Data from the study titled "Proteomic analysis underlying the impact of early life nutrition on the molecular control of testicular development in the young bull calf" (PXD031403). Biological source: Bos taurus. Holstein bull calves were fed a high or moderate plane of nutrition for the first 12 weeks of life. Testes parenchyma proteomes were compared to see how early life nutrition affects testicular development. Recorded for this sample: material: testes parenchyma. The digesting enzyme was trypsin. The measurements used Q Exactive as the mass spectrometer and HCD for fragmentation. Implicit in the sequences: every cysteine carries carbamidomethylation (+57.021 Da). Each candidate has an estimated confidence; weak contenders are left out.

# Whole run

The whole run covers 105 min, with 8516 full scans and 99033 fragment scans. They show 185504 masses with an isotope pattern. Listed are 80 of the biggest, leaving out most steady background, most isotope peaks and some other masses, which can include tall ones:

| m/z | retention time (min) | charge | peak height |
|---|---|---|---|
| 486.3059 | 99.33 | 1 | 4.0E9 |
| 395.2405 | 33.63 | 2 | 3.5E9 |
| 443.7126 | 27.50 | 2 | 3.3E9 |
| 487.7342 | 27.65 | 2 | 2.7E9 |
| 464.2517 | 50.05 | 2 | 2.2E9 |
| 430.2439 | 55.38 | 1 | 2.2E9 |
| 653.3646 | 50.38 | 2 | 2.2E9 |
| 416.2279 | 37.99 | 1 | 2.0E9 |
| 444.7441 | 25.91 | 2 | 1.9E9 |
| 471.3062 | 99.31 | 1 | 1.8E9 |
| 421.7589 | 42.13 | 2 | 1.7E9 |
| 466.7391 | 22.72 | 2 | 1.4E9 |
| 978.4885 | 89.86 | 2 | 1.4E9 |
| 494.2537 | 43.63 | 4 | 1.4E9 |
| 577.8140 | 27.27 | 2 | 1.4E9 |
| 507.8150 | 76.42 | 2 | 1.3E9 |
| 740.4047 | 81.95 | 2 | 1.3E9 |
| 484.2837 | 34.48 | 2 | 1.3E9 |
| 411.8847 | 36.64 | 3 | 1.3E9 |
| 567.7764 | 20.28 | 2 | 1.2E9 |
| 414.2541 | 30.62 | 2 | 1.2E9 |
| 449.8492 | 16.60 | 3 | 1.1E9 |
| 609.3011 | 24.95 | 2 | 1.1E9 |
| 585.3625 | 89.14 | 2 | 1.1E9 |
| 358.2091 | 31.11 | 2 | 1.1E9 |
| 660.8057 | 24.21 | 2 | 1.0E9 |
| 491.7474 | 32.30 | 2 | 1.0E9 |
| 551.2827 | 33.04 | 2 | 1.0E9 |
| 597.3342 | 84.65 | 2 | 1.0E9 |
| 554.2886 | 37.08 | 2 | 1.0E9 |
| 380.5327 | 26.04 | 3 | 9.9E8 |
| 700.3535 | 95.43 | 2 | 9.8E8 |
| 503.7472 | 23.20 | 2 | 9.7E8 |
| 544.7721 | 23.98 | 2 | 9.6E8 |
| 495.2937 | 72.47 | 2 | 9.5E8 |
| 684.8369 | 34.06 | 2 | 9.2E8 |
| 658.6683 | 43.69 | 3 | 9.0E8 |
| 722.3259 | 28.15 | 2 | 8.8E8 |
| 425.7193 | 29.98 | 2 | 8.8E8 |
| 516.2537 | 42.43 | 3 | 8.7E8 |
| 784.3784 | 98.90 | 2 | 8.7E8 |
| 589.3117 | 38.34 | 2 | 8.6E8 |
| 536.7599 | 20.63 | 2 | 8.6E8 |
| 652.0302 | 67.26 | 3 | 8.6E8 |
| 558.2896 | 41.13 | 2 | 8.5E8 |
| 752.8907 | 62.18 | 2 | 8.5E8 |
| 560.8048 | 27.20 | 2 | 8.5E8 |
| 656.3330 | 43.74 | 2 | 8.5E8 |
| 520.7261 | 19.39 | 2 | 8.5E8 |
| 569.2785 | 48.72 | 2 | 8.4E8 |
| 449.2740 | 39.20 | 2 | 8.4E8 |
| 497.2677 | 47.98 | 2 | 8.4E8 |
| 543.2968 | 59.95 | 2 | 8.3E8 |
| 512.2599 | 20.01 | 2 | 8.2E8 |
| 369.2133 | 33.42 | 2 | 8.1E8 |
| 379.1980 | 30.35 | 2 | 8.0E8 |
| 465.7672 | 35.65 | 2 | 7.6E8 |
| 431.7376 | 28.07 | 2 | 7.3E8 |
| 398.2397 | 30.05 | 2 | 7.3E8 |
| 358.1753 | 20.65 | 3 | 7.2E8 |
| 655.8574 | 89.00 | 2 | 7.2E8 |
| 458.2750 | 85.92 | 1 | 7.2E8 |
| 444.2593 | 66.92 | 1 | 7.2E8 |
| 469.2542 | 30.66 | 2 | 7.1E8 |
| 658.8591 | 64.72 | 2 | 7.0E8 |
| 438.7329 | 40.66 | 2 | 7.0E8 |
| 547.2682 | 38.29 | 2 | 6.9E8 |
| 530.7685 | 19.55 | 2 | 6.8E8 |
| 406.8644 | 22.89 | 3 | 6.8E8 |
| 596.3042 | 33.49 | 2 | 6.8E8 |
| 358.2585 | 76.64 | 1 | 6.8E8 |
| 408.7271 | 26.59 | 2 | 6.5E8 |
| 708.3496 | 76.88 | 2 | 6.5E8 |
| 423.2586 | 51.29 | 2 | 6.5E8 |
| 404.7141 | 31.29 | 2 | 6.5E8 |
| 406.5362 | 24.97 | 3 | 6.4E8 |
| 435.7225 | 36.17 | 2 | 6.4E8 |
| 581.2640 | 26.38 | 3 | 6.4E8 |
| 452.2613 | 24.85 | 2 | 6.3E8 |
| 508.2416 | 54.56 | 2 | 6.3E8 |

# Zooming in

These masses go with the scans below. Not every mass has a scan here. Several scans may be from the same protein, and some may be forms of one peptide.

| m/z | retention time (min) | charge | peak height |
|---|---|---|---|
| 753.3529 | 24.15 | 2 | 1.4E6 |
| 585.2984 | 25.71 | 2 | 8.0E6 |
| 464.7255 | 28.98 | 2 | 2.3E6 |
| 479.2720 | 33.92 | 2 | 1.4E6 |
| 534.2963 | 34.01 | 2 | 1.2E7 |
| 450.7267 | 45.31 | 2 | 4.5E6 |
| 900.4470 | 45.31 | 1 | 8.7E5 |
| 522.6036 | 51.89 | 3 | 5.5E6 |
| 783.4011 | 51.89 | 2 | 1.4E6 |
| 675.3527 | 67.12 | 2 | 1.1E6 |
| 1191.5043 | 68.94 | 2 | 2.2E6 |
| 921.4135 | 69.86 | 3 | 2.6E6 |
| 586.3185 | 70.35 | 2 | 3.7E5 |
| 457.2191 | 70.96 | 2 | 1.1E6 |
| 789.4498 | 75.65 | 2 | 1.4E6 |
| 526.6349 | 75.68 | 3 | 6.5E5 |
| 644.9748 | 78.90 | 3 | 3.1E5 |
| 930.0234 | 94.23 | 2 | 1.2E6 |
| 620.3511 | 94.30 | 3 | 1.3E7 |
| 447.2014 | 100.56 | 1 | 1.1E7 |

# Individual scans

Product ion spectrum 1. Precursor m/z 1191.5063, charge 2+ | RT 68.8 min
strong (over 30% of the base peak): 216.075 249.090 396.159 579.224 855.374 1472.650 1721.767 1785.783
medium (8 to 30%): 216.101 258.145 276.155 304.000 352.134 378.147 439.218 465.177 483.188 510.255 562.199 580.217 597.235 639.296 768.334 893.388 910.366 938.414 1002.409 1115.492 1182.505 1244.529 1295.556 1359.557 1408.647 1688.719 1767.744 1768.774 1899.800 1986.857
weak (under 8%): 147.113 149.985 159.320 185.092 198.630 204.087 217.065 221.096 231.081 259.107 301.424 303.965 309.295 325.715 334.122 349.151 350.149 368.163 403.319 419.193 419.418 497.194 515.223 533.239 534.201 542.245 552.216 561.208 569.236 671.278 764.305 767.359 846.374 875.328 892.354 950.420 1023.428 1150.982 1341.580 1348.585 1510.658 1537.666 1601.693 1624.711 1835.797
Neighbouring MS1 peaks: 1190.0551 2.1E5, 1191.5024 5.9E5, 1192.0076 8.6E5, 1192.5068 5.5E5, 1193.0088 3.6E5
Identified fragments:
y1 +K: 147.11
y2 +E: 276.16
y3 +Y: 439.22
y4 +A: 510.26
y5 +E: 639.30
y6 +E: 768.33
y7 +S: 855.37
y8 +M(+15.99): 1002.41
y9 +L: 1115.49
y10 +E: 1244.53
y11 +D: 1359.56
y12 +L: 1472.65
y13 +E: 1601.69
y14 +S: 1688.72
y15 +P: 1785.78
y15^2: 893.39
y16 +N: 1899.80
y16^2: 950.42
y17 +S: 1986.86
b2 +M(+15.99)T: 249.09
b3 +F: 396.16
b4 +S: 483.19
b5 +N: 597.24
b8 +PSE: 910.37
b9 +L: 1023.43
y2-H2O: 258.15
y8-CH4SO: 938.41
y11-CH4SO: 1295.56
y11-H2O^2: 671.28
y12-CH4SO: 1408.65
y15-CH4SO: 1721.77
y15-H2O: 1767.74
y15-NH3: 1768.77
b2-CH4SO: 185.09
b2-H2O: 231.08
b3-H2O: 378.15
b4-CH4SO: 419.19
b4-H2O: 465.18
b5-CH4SO: 533.24
b5-H2O: 579.22
b5-NH3: 580.22
b7-NH3: 764.31
b8-H2O: 892.35
a2: 221.10
a3: 368.16
a5: 569.24
prec-H2O^2: 1182.51
int(FSN): 349.15
int(PSELD): 542.25
Sequence: M(+15.99)TFSNPSELDELM(+15.99)SEEAYEK, probability 99%
Protein: Glycine cleavage system H protein, mitochondrial (GCSH, P20821)

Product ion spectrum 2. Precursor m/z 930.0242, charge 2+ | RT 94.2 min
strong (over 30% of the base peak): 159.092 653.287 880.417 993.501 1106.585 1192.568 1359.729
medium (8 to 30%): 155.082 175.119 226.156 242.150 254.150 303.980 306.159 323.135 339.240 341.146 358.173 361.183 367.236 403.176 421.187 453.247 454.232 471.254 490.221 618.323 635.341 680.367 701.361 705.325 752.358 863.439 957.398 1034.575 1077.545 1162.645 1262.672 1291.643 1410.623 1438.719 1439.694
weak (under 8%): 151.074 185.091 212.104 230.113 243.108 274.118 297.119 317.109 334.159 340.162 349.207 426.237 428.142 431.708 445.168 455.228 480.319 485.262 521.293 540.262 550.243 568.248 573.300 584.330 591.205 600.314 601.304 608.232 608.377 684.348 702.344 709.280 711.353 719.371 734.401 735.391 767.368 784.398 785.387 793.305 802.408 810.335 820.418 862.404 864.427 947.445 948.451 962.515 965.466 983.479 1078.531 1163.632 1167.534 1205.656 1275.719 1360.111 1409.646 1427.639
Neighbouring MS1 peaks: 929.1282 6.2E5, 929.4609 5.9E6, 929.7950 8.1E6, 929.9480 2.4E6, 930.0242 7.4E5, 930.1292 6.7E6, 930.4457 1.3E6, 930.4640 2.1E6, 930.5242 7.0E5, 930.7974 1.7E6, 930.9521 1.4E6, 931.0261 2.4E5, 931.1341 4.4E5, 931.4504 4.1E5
Identified fragments:
y1 +R: 175.12
y6: 711.35
y9 +PLI: 1034.58
y10 +Q: 1162.65
y11 +L: 1275.72
b4: 485.26
b5 +V: 584.33
Sequence: ELIEVLQPLIAEHQAR, probability 85%
Protein: Tryptophan--tRNA ligase, cytoplasmic (WARS1, P17248)

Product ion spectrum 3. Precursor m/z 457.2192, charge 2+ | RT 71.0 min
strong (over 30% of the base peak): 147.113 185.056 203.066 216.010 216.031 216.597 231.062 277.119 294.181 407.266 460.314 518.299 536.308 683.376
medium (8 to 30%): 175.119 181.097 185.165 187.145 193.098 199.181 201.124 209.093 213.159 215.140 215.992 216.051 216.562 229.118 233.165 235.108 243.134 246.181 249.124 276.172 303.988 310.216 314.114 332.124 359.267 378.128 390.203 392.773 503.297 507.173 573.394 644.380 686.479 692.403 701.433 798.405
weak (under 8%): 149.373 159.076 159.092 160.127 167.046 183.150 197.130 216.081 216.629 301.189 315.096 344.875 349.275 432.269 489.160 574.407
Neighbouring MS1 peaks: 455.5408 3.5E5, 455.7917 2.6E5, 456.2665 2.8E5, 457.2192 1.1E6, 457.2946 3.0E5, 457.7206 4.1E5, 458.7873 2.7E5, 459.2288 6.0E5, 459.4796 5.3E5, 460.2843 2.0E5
Identified fragments:
y1 +K: 147.11
y2 +F: 294.18
y3 +I: 407.27
y4 +E: 536.31
y5 +F: 683.38
y6 +D: 798.41
b2 +DD: 231.06
b3 +F: 378.13
b4 +E: 507.17
y2-H2O: 276.17
y4-H2O: 518.30
b4-H2O: 489.16
a2: 203.07
int(EI-CO): 215.14
int(EI): 243.13
int(FE-CO): 249.12
int(FE): 277.12
int(FEI): 390.20
Sequence: DDFEIFK, probability 99%
Protein: Complement C2 (C2, Q3SYW2)

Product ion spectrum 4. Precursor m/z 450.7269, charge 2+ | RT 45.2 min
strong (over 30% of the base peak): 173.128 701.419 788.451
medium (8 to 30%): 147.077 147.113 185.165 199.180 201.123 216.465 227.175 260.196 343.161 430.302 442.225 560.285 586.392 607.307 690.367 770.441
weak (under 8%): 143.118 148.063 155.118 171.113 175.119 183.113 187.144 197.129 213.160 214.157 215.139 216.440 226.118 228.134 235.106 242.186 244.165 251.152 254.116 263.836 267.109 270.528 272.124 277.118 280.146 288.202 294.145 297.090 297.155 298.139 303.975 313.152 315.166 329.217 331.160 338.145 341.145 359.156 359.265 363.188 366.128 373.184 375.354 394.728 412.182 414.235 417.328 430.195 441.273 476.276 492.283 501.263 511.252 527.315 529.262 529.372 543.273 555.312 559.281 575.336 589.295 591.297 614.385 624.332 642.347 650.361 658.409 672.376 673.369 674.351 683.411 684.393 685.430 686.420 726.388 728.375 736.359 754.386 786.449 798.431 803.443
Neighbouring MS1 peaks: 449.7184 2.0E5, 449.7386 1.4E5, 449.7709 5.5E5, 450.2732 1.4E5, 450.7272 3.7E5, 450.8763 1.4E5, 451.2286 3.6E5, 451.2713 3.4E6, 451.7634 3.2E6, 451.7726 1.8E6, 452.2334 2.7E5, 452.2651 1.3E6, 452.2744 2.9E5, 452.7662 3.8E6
Identified fragments:
y1 +Q: 147.08
y2 +F: 294.15
b2 +KL: 242.19
b3 +S: 329.22
b4 +Y: 492.28
b5 +D: 607.31
b6 +F: 754.39
y2-NH3: 277.12
b5-H2O: 589.30
b6-H2O: 736.36
Sequence: KLSYDFQ, probability 90%
Protein: Tryptophan--tRNA ligase, cytoplasmic (WARS1, P17248)
Probably mixed in: LSDGVAVLK (2+, m/z 451.27): y1 147.11, b2 201.12, y2 260.20, y3 359.27, y4 430.30, y5 529.37, y6 586.39, b7 642.35, y7 701.42, y8 788.45

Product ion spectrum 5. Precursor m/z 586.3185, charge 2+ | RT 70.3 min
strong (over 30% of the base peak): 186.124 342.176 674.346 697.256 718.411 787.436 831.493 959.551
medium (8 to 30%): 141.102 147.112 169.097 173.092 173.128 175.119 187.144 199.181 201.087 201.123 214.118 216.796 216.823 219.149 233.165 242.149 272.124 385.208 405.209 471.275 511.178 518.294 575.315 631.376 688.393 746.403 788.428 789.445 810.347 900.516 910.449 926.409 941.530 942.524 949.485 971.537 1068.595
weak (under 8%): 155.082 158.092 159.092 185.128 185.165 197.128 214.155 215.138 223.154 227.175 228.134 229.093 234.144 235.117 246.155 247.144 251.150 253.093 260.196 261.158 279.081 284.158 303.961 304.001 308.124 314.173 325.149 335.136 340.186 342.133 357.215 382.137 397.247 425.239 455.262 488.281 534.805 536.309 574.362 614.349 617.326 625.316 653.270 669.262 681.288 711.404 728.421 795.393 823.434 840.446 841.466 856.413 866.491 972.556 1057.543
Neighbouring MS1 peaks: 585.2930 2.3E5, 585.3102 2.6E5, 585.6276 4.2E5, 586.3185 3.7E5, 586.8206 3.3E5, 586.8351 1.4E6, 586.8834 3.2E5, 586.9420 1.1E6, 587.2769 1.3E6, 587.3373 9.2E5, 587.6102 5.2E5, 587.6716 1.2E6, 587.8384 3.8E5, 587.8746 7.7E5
Identified fragments:
y1 +R: 175.12
y2 +A: 246.16
y4 +LE: 488.28
y5 +E: 617.33
y6 +G: 674.35
y7 +L: 787.44
y8 +L: 900.52
b2 +AE: 201.09
b3 +A: 272.12
b4 +L: 385.21
y1-NH3: 158.09
a2: 173.09
a4: 357.22
Sequence: AEALLGELEAR, probability 99%
Protein: Fatty acid desaturase 6 (FADS6, A2VE15)
Probably mixed in: NVQLSLLTER (2+, m/z 586.84): b2 214.12, b3 342.18, y3 405.21, b4 455.26, y4 518.29, y5 631.38, y6 718.41, y7 831.49, y8 959.55

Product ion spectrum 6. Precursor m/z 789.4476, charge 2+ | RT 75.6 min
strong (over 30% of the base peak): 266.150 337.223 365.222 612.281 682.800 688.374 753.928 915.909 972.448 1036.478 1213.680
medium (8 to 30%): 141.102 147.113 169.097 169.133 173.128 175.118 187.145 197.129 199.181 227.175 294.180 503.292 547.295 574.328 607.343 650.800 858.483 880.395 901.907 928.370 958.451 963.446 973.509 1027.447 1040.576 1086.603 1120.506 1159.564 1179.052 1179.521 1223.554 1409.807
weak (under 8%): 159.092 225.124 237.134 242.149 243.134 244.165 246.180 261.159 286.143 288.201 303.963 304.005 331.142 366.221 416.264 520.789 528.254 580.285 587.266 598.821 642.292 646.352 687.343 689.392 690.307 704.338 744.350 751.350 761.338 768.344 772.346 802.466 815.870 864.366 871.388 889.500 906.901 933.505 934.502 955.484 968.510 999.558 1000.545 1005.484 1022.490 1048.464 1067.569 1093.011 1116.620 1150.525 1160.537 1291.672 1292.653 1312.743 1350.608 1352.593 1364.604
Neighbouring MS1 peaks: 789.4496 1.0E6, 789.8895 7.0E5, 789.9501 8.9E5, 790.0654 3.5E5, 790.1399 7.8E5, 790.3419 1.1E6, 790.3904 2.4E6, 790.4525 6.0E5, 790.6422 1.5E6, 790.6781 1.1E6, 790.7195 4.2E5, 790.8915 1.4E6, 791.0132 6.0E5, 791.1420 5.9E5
Identified fragments:
y1 +K: 147.11
y2 +V: 246.18
y8: 802.47
y9 +S: 889.50
y12 +GGL: 1116.62
y13 +P: 1213.68
y13^2: 607.34
y14 +V: 1312.74
y15 +P: 1409.81
y16^2 +P: 753.93
b2 +AP: 169.10
b3 +P: 266.15
b4 +V: 365.22
b8: 689.39
y13-NH3^2: 598.82
a2: 141.10
a4: 337.22
int(PPV): 294.18
Sequence: APPVPGGLSGGESLLVK, probability 99%
Protein: Striatin-4 (STRN4, A0A3Q1NM68)
Probably mixed in: LLEPVVCM(+15.99)SDMLR (2+, m/z 789.89): y1 175.12, b2 227.18, y2 288.20, y7 928.37, b10 1160.54, y10 1223.55, y11 1352.59

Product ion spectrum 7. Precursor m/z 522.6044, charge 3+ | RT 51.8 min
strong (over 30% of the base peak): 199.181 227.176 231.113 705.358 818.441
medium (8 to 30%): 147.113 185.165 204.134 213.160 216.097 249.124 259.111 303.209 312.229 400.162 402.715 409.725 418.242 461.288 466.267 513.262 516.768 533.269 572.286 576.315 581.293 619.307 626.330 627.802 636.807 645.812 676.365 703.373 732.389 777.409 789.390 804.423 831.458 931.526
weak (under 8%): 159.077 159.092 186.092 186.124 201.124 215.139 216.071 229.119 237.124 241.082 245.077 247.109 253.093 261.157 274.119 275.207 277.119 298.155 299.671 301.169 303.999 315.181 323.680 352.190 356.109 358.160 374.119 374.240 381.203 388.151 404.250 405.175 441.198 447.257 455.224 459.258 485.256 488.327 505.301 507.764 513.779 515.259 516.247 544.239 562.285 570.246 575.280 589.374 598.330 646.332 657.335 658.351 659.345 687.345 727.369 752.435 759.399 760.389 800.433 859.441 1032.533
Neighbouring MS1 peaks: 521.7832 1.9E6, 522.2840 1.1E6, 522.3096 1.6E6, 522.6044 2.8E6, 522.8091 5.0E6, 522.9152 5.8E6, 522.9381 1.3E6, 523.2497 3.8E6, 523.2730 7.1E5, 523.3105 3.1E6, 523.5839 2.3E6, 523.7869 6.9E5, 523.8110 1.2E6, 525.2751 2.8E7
Identified fragments:
y1 +K: 147.11
y2 +G: 204.13
y4 +TV: 404.25
y5 +T: 505.30
y7 +GN: 676.37
y8 +T: 777.41
b3 +FDH: 400.16
b5 +IL: 626.33
b6 +Y: 789.39
y2-H2O: 186.12
y6-H2O^2: 301.17
y7-H2O: 658.35
y8-H2O: 759.40
y8-NH3: 760.39
Sequence: FDHILYTGNTTVGK, probability 90%
Protein: Aldehyde dehydrogenase (ALDH3A2, A0A3Q1LV44)
Probably mixed in: ILIEDWKK (2+, m/z 522.81): b2 227.18, y2 275.21, y3 461.29, y4 576.32, y5 705.36, y6 818.44, y7 931.53

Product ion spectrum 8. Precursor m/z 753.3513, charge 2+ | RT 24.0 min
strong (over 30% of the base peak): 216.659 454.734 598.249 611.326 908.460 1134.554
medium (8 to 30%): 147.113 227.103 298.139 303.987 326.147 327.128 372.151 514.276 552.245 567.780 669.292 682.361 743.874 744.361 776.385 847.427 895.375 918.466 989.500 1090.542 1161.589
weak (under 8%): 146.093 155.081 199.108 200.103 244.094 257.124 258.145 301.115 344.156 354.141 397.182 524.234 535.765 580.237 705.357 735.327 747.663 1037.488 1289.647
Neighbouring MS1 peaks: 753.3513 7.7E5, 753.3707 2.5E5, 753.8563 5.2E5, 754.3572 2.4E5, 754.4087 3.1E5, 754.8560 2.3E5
Identified fragments:
y5: 514.28
y6 +P: 611.33
y7 +A: 682.36
y9 +PE: 908.46
y9^2: 454.73
y10 +E: 1037.49
y11 +P: 1134.55
y11^2: 567.78
b3 +AGA: 200.10
b4 +G: 257.12
b5 +D: 372.15
b7 +PE: 598.25
b10 +PEA: 895.38
b5-H2O: 354.14
b7-H2O: 580.24
a5: 344.16
int(PG): 155.08
int(PE-CO): 199.11
int(PE): 227.10
int(AGD): 244.09
int(PEA): 298.14
int(GAGD): 301.12
int(PEPEA): 524.23
Sequence: AGAGDPEPEAPPGQGR, probability 99%
Protein: Lipase maturation factor 1 (LMF1, Q0P5C0)

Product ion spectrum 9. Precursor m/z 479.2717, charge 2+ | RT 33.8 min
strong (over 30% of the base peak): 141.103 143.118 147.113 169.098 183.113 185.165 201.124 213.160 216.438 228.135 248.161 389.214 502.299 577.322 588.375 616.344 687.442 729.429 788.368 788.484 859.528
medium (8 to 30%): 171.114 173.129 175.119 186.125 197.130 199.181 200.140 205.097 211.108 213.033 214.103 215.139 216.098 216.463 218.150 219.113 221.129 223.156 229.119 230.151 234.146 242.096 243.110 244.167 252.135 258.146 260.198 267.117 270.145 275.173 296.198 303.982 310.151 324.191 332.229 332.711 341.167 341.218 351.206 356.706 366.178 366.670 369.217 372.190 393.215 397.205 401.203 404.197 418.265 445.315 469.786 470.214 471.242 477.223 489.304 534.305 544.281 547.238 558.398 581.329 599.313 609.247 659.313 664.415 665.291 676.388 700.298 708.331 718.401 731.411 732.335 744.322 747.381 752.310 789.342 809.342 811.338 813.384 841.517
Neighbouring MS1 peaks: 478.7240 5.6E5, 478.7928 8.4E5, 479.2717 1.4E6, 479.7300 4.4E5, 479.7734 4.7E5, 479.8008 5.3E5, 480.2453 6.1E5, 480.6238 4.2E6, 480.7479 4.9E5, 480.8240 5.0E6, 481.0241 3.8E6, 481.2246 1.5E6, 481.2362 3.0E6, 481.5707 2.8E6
Identified fragments:
y1 +K: 147.11
y2 +Q: 275.17
y3 +N: 389.21
y4 +I: 502.30
y5 +N: 616.34
y6 +L: 729.43
b2 +EV: 229.12
y2-NH3: 258.15
y3-NH3: 372.19
y5-NH3: 599.31
y6-NH3^2: 356.71
b2-H2O: 211.11
b3-H2O: 324.19
a2: 201.12
int(LNI): 341.22
Sequence: EVLNINQK, probability 99%
Protein: Complement C2 (C2, Q3SYW2)

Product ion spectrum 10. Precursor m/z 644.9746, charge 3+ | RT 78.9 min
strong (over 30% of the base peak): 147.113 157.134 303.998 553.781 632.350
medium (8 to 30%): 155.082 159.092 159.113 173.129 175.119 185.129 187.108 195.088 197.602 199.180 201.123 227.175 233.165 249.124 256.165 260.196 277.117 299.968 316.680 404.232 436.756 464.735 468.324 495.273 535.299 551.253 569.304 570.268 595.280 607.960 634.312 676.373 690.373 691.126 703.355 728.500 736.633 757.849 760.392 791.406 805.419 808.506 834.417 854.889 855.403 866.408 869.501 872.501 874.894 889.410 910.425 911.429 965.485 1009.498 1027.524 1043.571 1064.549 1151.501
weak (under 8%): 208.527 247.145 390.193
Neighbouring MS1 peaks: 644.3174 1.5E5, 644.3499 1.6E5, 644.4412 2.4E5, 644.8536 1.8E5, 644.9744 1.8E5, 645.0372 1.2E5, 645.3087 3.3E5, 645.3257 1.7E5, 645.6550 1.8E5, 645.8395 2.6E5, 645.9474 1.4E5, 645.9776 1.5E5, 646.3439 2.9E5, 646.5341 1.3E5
Identified fragments:
y1 +R: 175.12
y4 +FNV: 535.30
y5 +P: 632.35
y5^2: 316.68
y7 +SD: 834.42
y10 +SDD: 1151.50
y15^2: 874.89
y16^2 +A: 910.43
b2 +LA: 185.13
a2: 157.13
Sequence: LAEAFHISDDSDPFNVR, probability 90%
Protein: Transcriptional repressor NF-X1 (NFX1, A6QLA0)

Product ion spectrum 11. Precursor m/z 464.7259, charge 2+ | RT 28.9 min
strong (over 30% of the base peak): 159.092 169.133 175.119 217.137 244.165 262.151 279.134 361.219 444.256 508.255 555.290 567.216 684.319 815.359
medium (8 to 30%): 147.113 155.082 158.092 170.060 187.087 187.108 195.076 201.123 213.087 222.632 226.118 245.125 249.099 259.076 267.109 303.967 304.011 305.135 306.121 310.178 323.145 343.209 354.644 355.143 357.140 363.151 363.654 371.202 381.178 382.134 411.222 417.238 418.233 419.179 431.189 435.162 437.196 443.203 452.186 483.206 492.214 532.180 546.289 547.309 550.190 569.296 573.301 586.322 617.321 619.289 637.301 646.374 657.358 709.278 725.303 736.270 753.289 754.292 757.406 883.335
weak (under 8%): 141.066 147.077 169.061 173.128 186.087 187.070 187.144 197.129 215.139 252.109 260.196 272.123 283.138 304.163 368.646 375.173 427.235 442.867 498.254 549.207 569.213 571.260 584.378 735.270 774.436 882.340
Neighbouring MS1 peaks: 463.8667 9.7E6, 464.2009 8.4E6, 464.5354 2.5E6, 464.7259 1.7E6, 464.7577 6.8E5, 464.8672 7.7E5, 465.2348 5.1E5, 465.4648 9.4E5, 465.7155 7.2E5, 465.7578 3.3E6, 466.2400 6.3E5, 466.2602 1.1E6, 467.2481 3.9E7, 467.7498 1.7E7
Identified fragments:
y1 +K: 147.11
y2 +Y: 310.18
y3 +T: 411.22
y4 +S: 498.25
y5 +A: 569.30
y6 +D: 684.32
y7 +M: 815.36
b4: 431.19
a2: 217.14
Sequence: LMDASTYK, probability 90%
Protein: Phosphomevalonate kinase (PMVK, Q2KIU2)
Probably mixed in: ANHEDWEM(+15.99)VSR (3+, m/z 463.87): y1 175.12, b2 186.09, y2 262.15, b3 323.15, y3 361.22, b4 452.19, y4 508.26, b5 567.22, y5 637.30, b6 753.29, b7 882.34

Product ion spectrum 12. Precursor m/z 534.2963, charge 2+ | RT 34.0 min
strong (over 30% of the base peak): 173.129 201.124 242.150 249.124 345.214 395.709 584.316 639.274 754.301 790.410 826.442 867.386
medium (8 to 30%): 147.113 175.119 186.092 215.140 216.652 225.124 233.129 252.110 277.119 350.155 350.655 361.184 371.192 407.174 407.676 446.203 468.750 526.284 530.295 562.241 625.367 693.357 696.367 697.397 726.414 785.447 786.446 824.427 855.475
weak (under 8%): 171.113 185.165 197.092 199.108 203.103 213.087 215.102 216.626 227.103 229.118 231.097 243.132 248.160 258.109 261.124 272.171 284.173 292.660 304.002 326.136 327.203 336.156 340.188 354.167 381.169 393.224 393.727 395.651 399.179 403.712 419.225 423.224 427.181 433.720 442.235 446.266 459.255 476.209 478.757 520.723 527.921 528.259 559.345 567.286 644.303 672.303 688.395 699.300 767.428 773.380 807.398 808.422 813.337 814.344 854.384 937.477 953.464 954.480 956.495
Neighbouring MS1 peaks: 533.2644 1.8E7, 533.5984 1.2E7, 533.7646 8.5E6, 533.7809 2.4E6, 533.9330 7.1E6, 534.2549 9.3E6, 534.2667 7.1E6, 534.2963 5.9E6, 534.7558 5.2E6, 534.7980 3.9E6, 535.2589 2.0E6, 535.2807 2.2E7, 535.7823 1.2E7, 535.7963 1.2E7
Identified fragments:
y1 +R: 175.12
y2 +P: 272.17
y5 +PQS: 584.32
y5^2: 292.66
y6 +L: 697.40
y7 +E: 826.44
b2 +LQ: 242.15
b3 +E: 371.19
y5-NH3: 567.29
y8-NH3: 937.48
y8-H2O^2: 468.75
b2-NH3: 225.12
b3-NH3: 354.17
int(ELP): 340.19
Sequence: LQELPQSPR, probability 99%
Protein: Ubiquitin carboxyl-terminal hydrolase MINDY-1 (MINDY1, Q2KJ22)
Probably mixed in: HNFYHNPELTPTK (3+, m/z 533.26): y1 147.11, y2 248.16, b2 252.11, y3 345.21, b3 399.18, y5 559.35, b4 562.24, b5 699.30, b6 813.34

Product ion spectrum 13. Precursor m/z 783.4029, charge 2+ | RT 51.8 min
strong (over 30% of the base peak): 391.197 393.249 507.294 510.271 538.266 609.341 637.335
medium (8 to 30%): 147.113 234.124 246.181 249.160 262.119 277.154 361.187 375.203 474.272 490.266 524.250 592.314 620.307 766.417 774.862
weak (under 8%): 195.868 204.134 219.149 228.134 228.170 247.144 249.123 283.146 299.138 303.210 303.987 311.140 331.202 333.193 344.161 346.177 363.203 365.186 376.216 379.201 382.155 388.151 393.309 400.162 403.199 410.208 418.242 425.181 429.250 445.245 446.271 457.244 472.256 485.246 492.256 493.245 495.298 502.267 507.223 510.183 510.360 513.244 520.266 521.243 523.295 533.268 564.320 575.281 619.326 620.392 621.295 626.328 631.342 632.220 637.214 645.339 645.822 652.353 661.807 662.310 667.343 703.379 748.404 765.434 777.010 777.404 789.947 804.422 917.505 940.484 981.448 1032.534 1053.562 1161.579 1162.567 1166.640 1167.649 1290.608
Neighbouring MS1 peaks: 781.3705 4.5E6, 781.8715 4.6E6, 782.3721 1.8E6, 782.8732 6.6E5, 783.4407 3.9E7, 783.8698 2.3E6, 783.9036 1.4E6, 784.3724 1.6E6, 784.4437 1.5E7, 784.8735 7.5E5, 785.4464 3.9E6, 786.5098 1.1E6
The same neutral mass as scan 7, at another charge and at about the same time. The peaks in common include scan 7's b3, b5, y1, y2 and y8.
Identified fragments:
y1 +K: 147.11
y2 +G: 204.13
y8: 777.40
y10 +LY: 1053.56
y11 +I: 1166.64
y12^2 +H: 652.35
b3 +FDH: 400.16
b4 +I: 513.24
b5 +L: 626.33
b3-H2O: 382.16
a4: 485.25
y11 isotope: 1167.65
Sequence: FDHILYTGNTTVGK, probability 90%
Protein: Aldehyde dehydrogenase (ALDH3A2, A0A3Q1LV44)

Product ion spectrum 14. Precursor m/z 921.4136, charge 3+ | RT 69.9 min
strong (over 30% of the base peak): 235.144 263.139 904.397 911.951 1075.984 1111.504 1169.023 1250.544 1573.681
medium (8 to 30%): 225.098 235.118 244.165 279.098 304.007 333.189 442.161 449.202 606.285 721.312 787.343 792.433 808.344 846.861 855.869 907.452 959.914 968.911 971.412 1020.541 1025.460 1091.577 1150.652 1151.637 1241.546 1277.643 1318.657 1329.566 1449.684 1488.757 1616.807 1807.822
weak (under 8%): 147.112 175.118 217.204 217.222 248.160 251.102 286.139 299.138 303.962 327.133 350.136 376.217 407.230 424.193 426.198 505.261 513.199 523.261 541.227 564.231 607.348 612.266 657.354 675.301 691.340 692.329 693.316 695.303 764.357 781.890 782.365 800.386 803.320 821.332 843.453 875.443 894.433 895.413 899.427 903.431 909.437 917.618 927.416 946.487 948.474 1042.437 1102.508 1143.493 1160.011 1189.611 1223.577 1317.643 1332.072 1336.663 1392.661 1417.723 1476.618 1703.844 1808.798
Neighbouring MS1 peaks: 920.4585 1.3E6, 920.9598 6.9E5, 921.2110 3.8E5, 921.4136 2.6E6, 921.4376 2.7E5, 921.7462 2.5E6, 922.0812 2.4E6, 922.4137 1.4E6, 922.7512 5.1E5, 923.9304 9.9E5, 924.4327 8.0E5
Identified fragments:
y1 +R: 175.12
y3 +AS: 333.19
y6 +GTD: 606.29
y7 +D: 721.31
y8 +S: 808.34
y9 +Y: 971.41
y10 +A: 1042.44
y11 +T: 1143.49
y13 +GE: 1329.57
y14 +F: 1476.62
y15 +P: 1573.68
y15^2: 787.34
y16^2 +H: 855.87
y17^2 +P: 904.40
y18^2 +E: 968.91
y19^2 +L: 1025.46
y20^2 +T: 1075.98
y21^2 +A: 1111.50
y22^2 +D: 1169.02
y23^2 +Y: 1250.54
y24^2 +Y: 1332.07
b2 +VY: 263.14
b3 +Y: 426.20
b4 +D: 541.23
b5 +A: 612.27
y16-H2O^2: 846.86
y18-H2O^2: 959.91
y21-H2O^2: 1102.51
y22-H2O^2: 1160.01
y23-H2O^2: 1241.55
b6-H2O: 695.30
a2: 235.14
int(PH): 235.12
int(YS): 251.10
int(YD): 279.10
int(YY-CO): 299.14
int(YY): 327.13
int(YDA): 350.14
int(YYD): 442.16
int(YYDA): 513.20
Sequence: VYYDATLEPHPFGETAYSDGTDASR, probability 99%
Protein: UPF0669 protein C6orf120 homolog (A2VDZ5)
Probably mixed in: HSQAVEELAEQLEQTK (2+, m/z 920.46): y1 147.11, b2 225.10, y2 248.16, y3 376.22, b4 424.19, y4 505.26, b5 523.26, y7 875.44, b8 894.43, y8 946.49

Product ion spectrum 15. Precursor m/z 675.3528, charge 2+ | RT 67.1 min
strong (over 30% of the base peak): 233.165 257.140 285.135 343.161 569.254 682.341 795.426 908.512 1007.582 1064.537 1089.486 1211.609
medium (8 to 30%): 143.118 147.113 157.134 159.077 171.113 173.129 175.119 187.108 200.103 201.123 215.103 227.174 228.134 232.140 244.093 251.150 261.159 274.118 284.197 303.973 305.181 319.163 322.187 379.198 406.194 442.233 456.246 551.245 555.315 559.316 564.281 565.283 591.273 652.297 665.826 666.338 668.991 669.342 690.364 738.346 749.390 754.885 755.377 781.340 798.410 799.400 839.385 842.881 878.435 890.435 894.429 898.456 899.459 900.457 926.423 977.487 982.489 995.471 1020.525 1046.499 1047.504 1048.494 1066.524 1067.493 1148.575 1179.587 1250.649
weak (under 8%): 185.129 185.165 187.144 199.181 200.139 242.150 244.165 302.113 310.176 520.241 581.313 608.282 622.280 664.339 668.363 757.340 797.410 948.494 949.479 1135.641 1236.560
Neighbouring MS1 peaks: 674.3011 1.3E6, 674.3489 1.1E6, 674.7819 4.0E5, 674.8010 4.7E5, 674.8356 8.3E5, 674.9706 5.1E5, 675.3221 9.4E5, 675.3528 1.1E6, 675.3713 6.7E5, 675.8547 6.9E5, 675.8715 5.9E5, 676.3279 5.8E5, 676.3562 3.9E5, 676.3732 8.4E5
Identified fragments:
y1 +K: 147.11
y3 +TG: 305.18
y5 +MD: 551.25
y6 +T: 652.30
y7 +E: 781.34
y8 +L: 894.43
y9 +T: 995.47
y10 +A: 1066.52
y11 +L: 1179.59
b2 +AV: 171.11
b3 +L: 284.20
y2-NH3: 187.11
y10-H2O: 1048.49
a2: 143.12
prec-H2O^2: 666.34
Sequence: AVLATLETMDTGK, probability 90%
Protein: Aldehyde dehydrogenase 1A1 (ALDH1A3, F1MHR3)

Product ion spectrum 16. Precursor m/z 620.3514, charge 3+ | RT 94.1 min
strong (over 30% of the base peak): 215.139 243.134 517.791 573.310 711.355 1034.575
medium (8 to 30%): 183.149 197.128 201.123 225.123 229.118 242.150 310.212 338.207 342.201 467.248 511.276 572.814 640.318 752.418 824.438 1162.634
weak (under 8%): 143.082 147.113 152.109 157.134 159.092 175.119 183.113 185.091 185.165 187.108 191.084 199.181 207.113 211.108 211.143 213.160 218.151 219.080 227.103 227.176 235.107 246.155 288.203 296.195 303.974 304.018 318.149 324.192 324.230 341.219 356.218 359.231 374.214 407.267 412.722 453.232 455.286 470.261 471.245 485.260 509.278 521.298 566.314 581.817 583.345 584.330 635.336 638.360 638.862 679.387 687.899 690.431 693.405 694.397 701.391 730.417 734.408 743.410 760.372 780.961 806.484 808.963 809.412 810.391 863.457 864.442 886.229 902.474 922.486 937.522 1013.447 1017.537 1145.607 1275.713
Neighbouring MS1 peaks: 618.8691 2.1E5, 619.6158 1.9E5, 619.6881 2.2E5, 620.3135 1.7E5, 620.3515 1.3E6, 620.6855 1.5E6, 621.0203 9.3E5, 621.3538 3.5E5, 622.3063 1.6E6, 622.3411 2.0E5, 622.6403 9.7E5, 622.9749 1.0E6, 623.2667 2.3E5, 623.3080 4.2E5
Same neutral mass as scan 2, at another charge and at about the same time. Shared peaks include that scan's b4, b5, y1, y6, y9, y10 and y11.
Identified fragments:
y1 +R: 175.12
y2 +A: 246.16
y3 +Q: 374.21
y4 +H: 511.28
y5 +E: 640.32
y6 +A: 711.36
y7 +I: 824.44
y7^2: 412.72
y8 +L: 937.52
y9 +P: 1034.58
y9^2: 517.79
y10 +Q: 1162.63
y10^2: 581.82
y11 +L: 1275.71
y11^2: 638.36
y12^2 +V: 687.90
y13^2 +E: 752.42
y14^2 +I: 808.96
b2 +EL: 243.13
b3 +I: 356.22
b4 +E: 485.26
b5 +V: 584.33
y9-NH3^2: 509.28
y10-NH3: 1145.61
y10-H2O^2: 572.81
y10-NH3^2: 573.31
y12-NH3^2: 679.39
b2-H2O: 225.12
b3-H2O: 338.21
b4-H2O: 467.25
b5-H2O: 566.31
b13-H2O^2: 734.41
a2: 215.14
int(PL-CO): 183.15
int(VL-CO): 185.17
int(LI-CO): 199.18
int(EV-CO): 201.12
int(EV-H2O): 211.11
int(PL): 211.14
int(VL): 213.16
int(LI): 227.18
int(EV): 229.12
int(LQ): 242.15
int(IEV-H2O): 324.19
int(PLI): 324.23
int(VLQ): 341.22
int(IEV): 342.20
int(LIEV): 455.29
int(EVLQ): 470.26
y11^2 isotope: 638.86
Sequence: ELIEVLQPLIAEHQAR, probability 99%
Protein: Tryptophan--tRNA ligase, cytoplasmic (WARS1, P17248)

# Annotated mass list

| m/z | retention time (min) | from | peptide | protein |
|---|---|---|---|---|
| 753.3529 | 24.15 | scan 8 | AGAGDPEPEAPPGQGR | LMF1 |
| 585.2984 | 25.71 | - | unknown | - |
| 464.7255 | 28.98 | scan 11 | LMDASTYK | PMVK |
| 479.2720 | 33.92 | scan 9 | EVLNINQK | C2 |
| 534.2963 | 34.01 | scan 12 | LQELPQSPR | MINDY1 |
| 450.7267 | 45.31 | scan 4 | KLSYDFQ | WARS1 |
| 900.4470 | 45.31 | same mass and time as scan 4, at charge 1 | KLSYDFQ | WARS1 |
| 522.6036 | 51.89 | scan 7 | FDHILYTGNTTVGK | ALDH3A2 |
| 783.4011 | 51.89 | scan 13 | FDHILYTGNTTVGK | ALDH3A2 |
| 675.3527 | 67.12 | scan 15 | AVLATLETMDTGK | ALDH1A3 |
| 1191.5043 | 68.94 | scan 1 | M(+15.99)TFSNPSELDELM(+15.99)SEEAYEK | GCSH |
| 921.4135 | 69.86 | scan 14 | VYYDATLEPHPFGETAYSDGTDASR | UPF0669 protein C6orf120 homolog (A2VDZ5) |
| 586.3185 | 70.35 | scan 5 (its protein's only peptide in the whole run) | AEALLGELEAR | FADS6 (rests on one peptide) |
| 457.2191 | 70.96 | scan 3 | DDFEIFK | C2 |
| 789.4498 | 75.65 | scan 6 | APPVPGGLSGGESLLVK | STRN4 |
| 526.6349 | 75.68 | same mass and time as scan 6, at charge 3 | APPVPGGLSGGESLLVK | STRN4 |
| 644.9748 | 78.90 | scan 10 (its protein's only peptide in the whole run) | LAEAFHISDDSDPFNVR | NFX1 (rests on one peptide) |
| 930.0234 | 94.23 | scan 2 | ELIEVLQPLIAEHQAR | WARS1 |
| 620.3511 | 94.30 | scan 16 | ELIEVLQPLIAEHQAR | WARS1 |
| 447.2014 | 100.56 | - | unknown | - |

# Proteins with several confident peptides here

- Scans 2, 4 and 16: 2 peptides of Tryptophan--tRNA ligase, cytoplasmic (WARS1, P17248). These scans cover residues 438-453 and 470-476 of its 476 residues.
- Scans 3 and 9: 2 peptides of Complement C2 (C2, Q3SYW2). These scans cover residues 269-275 and 395-402 of its 750 residues.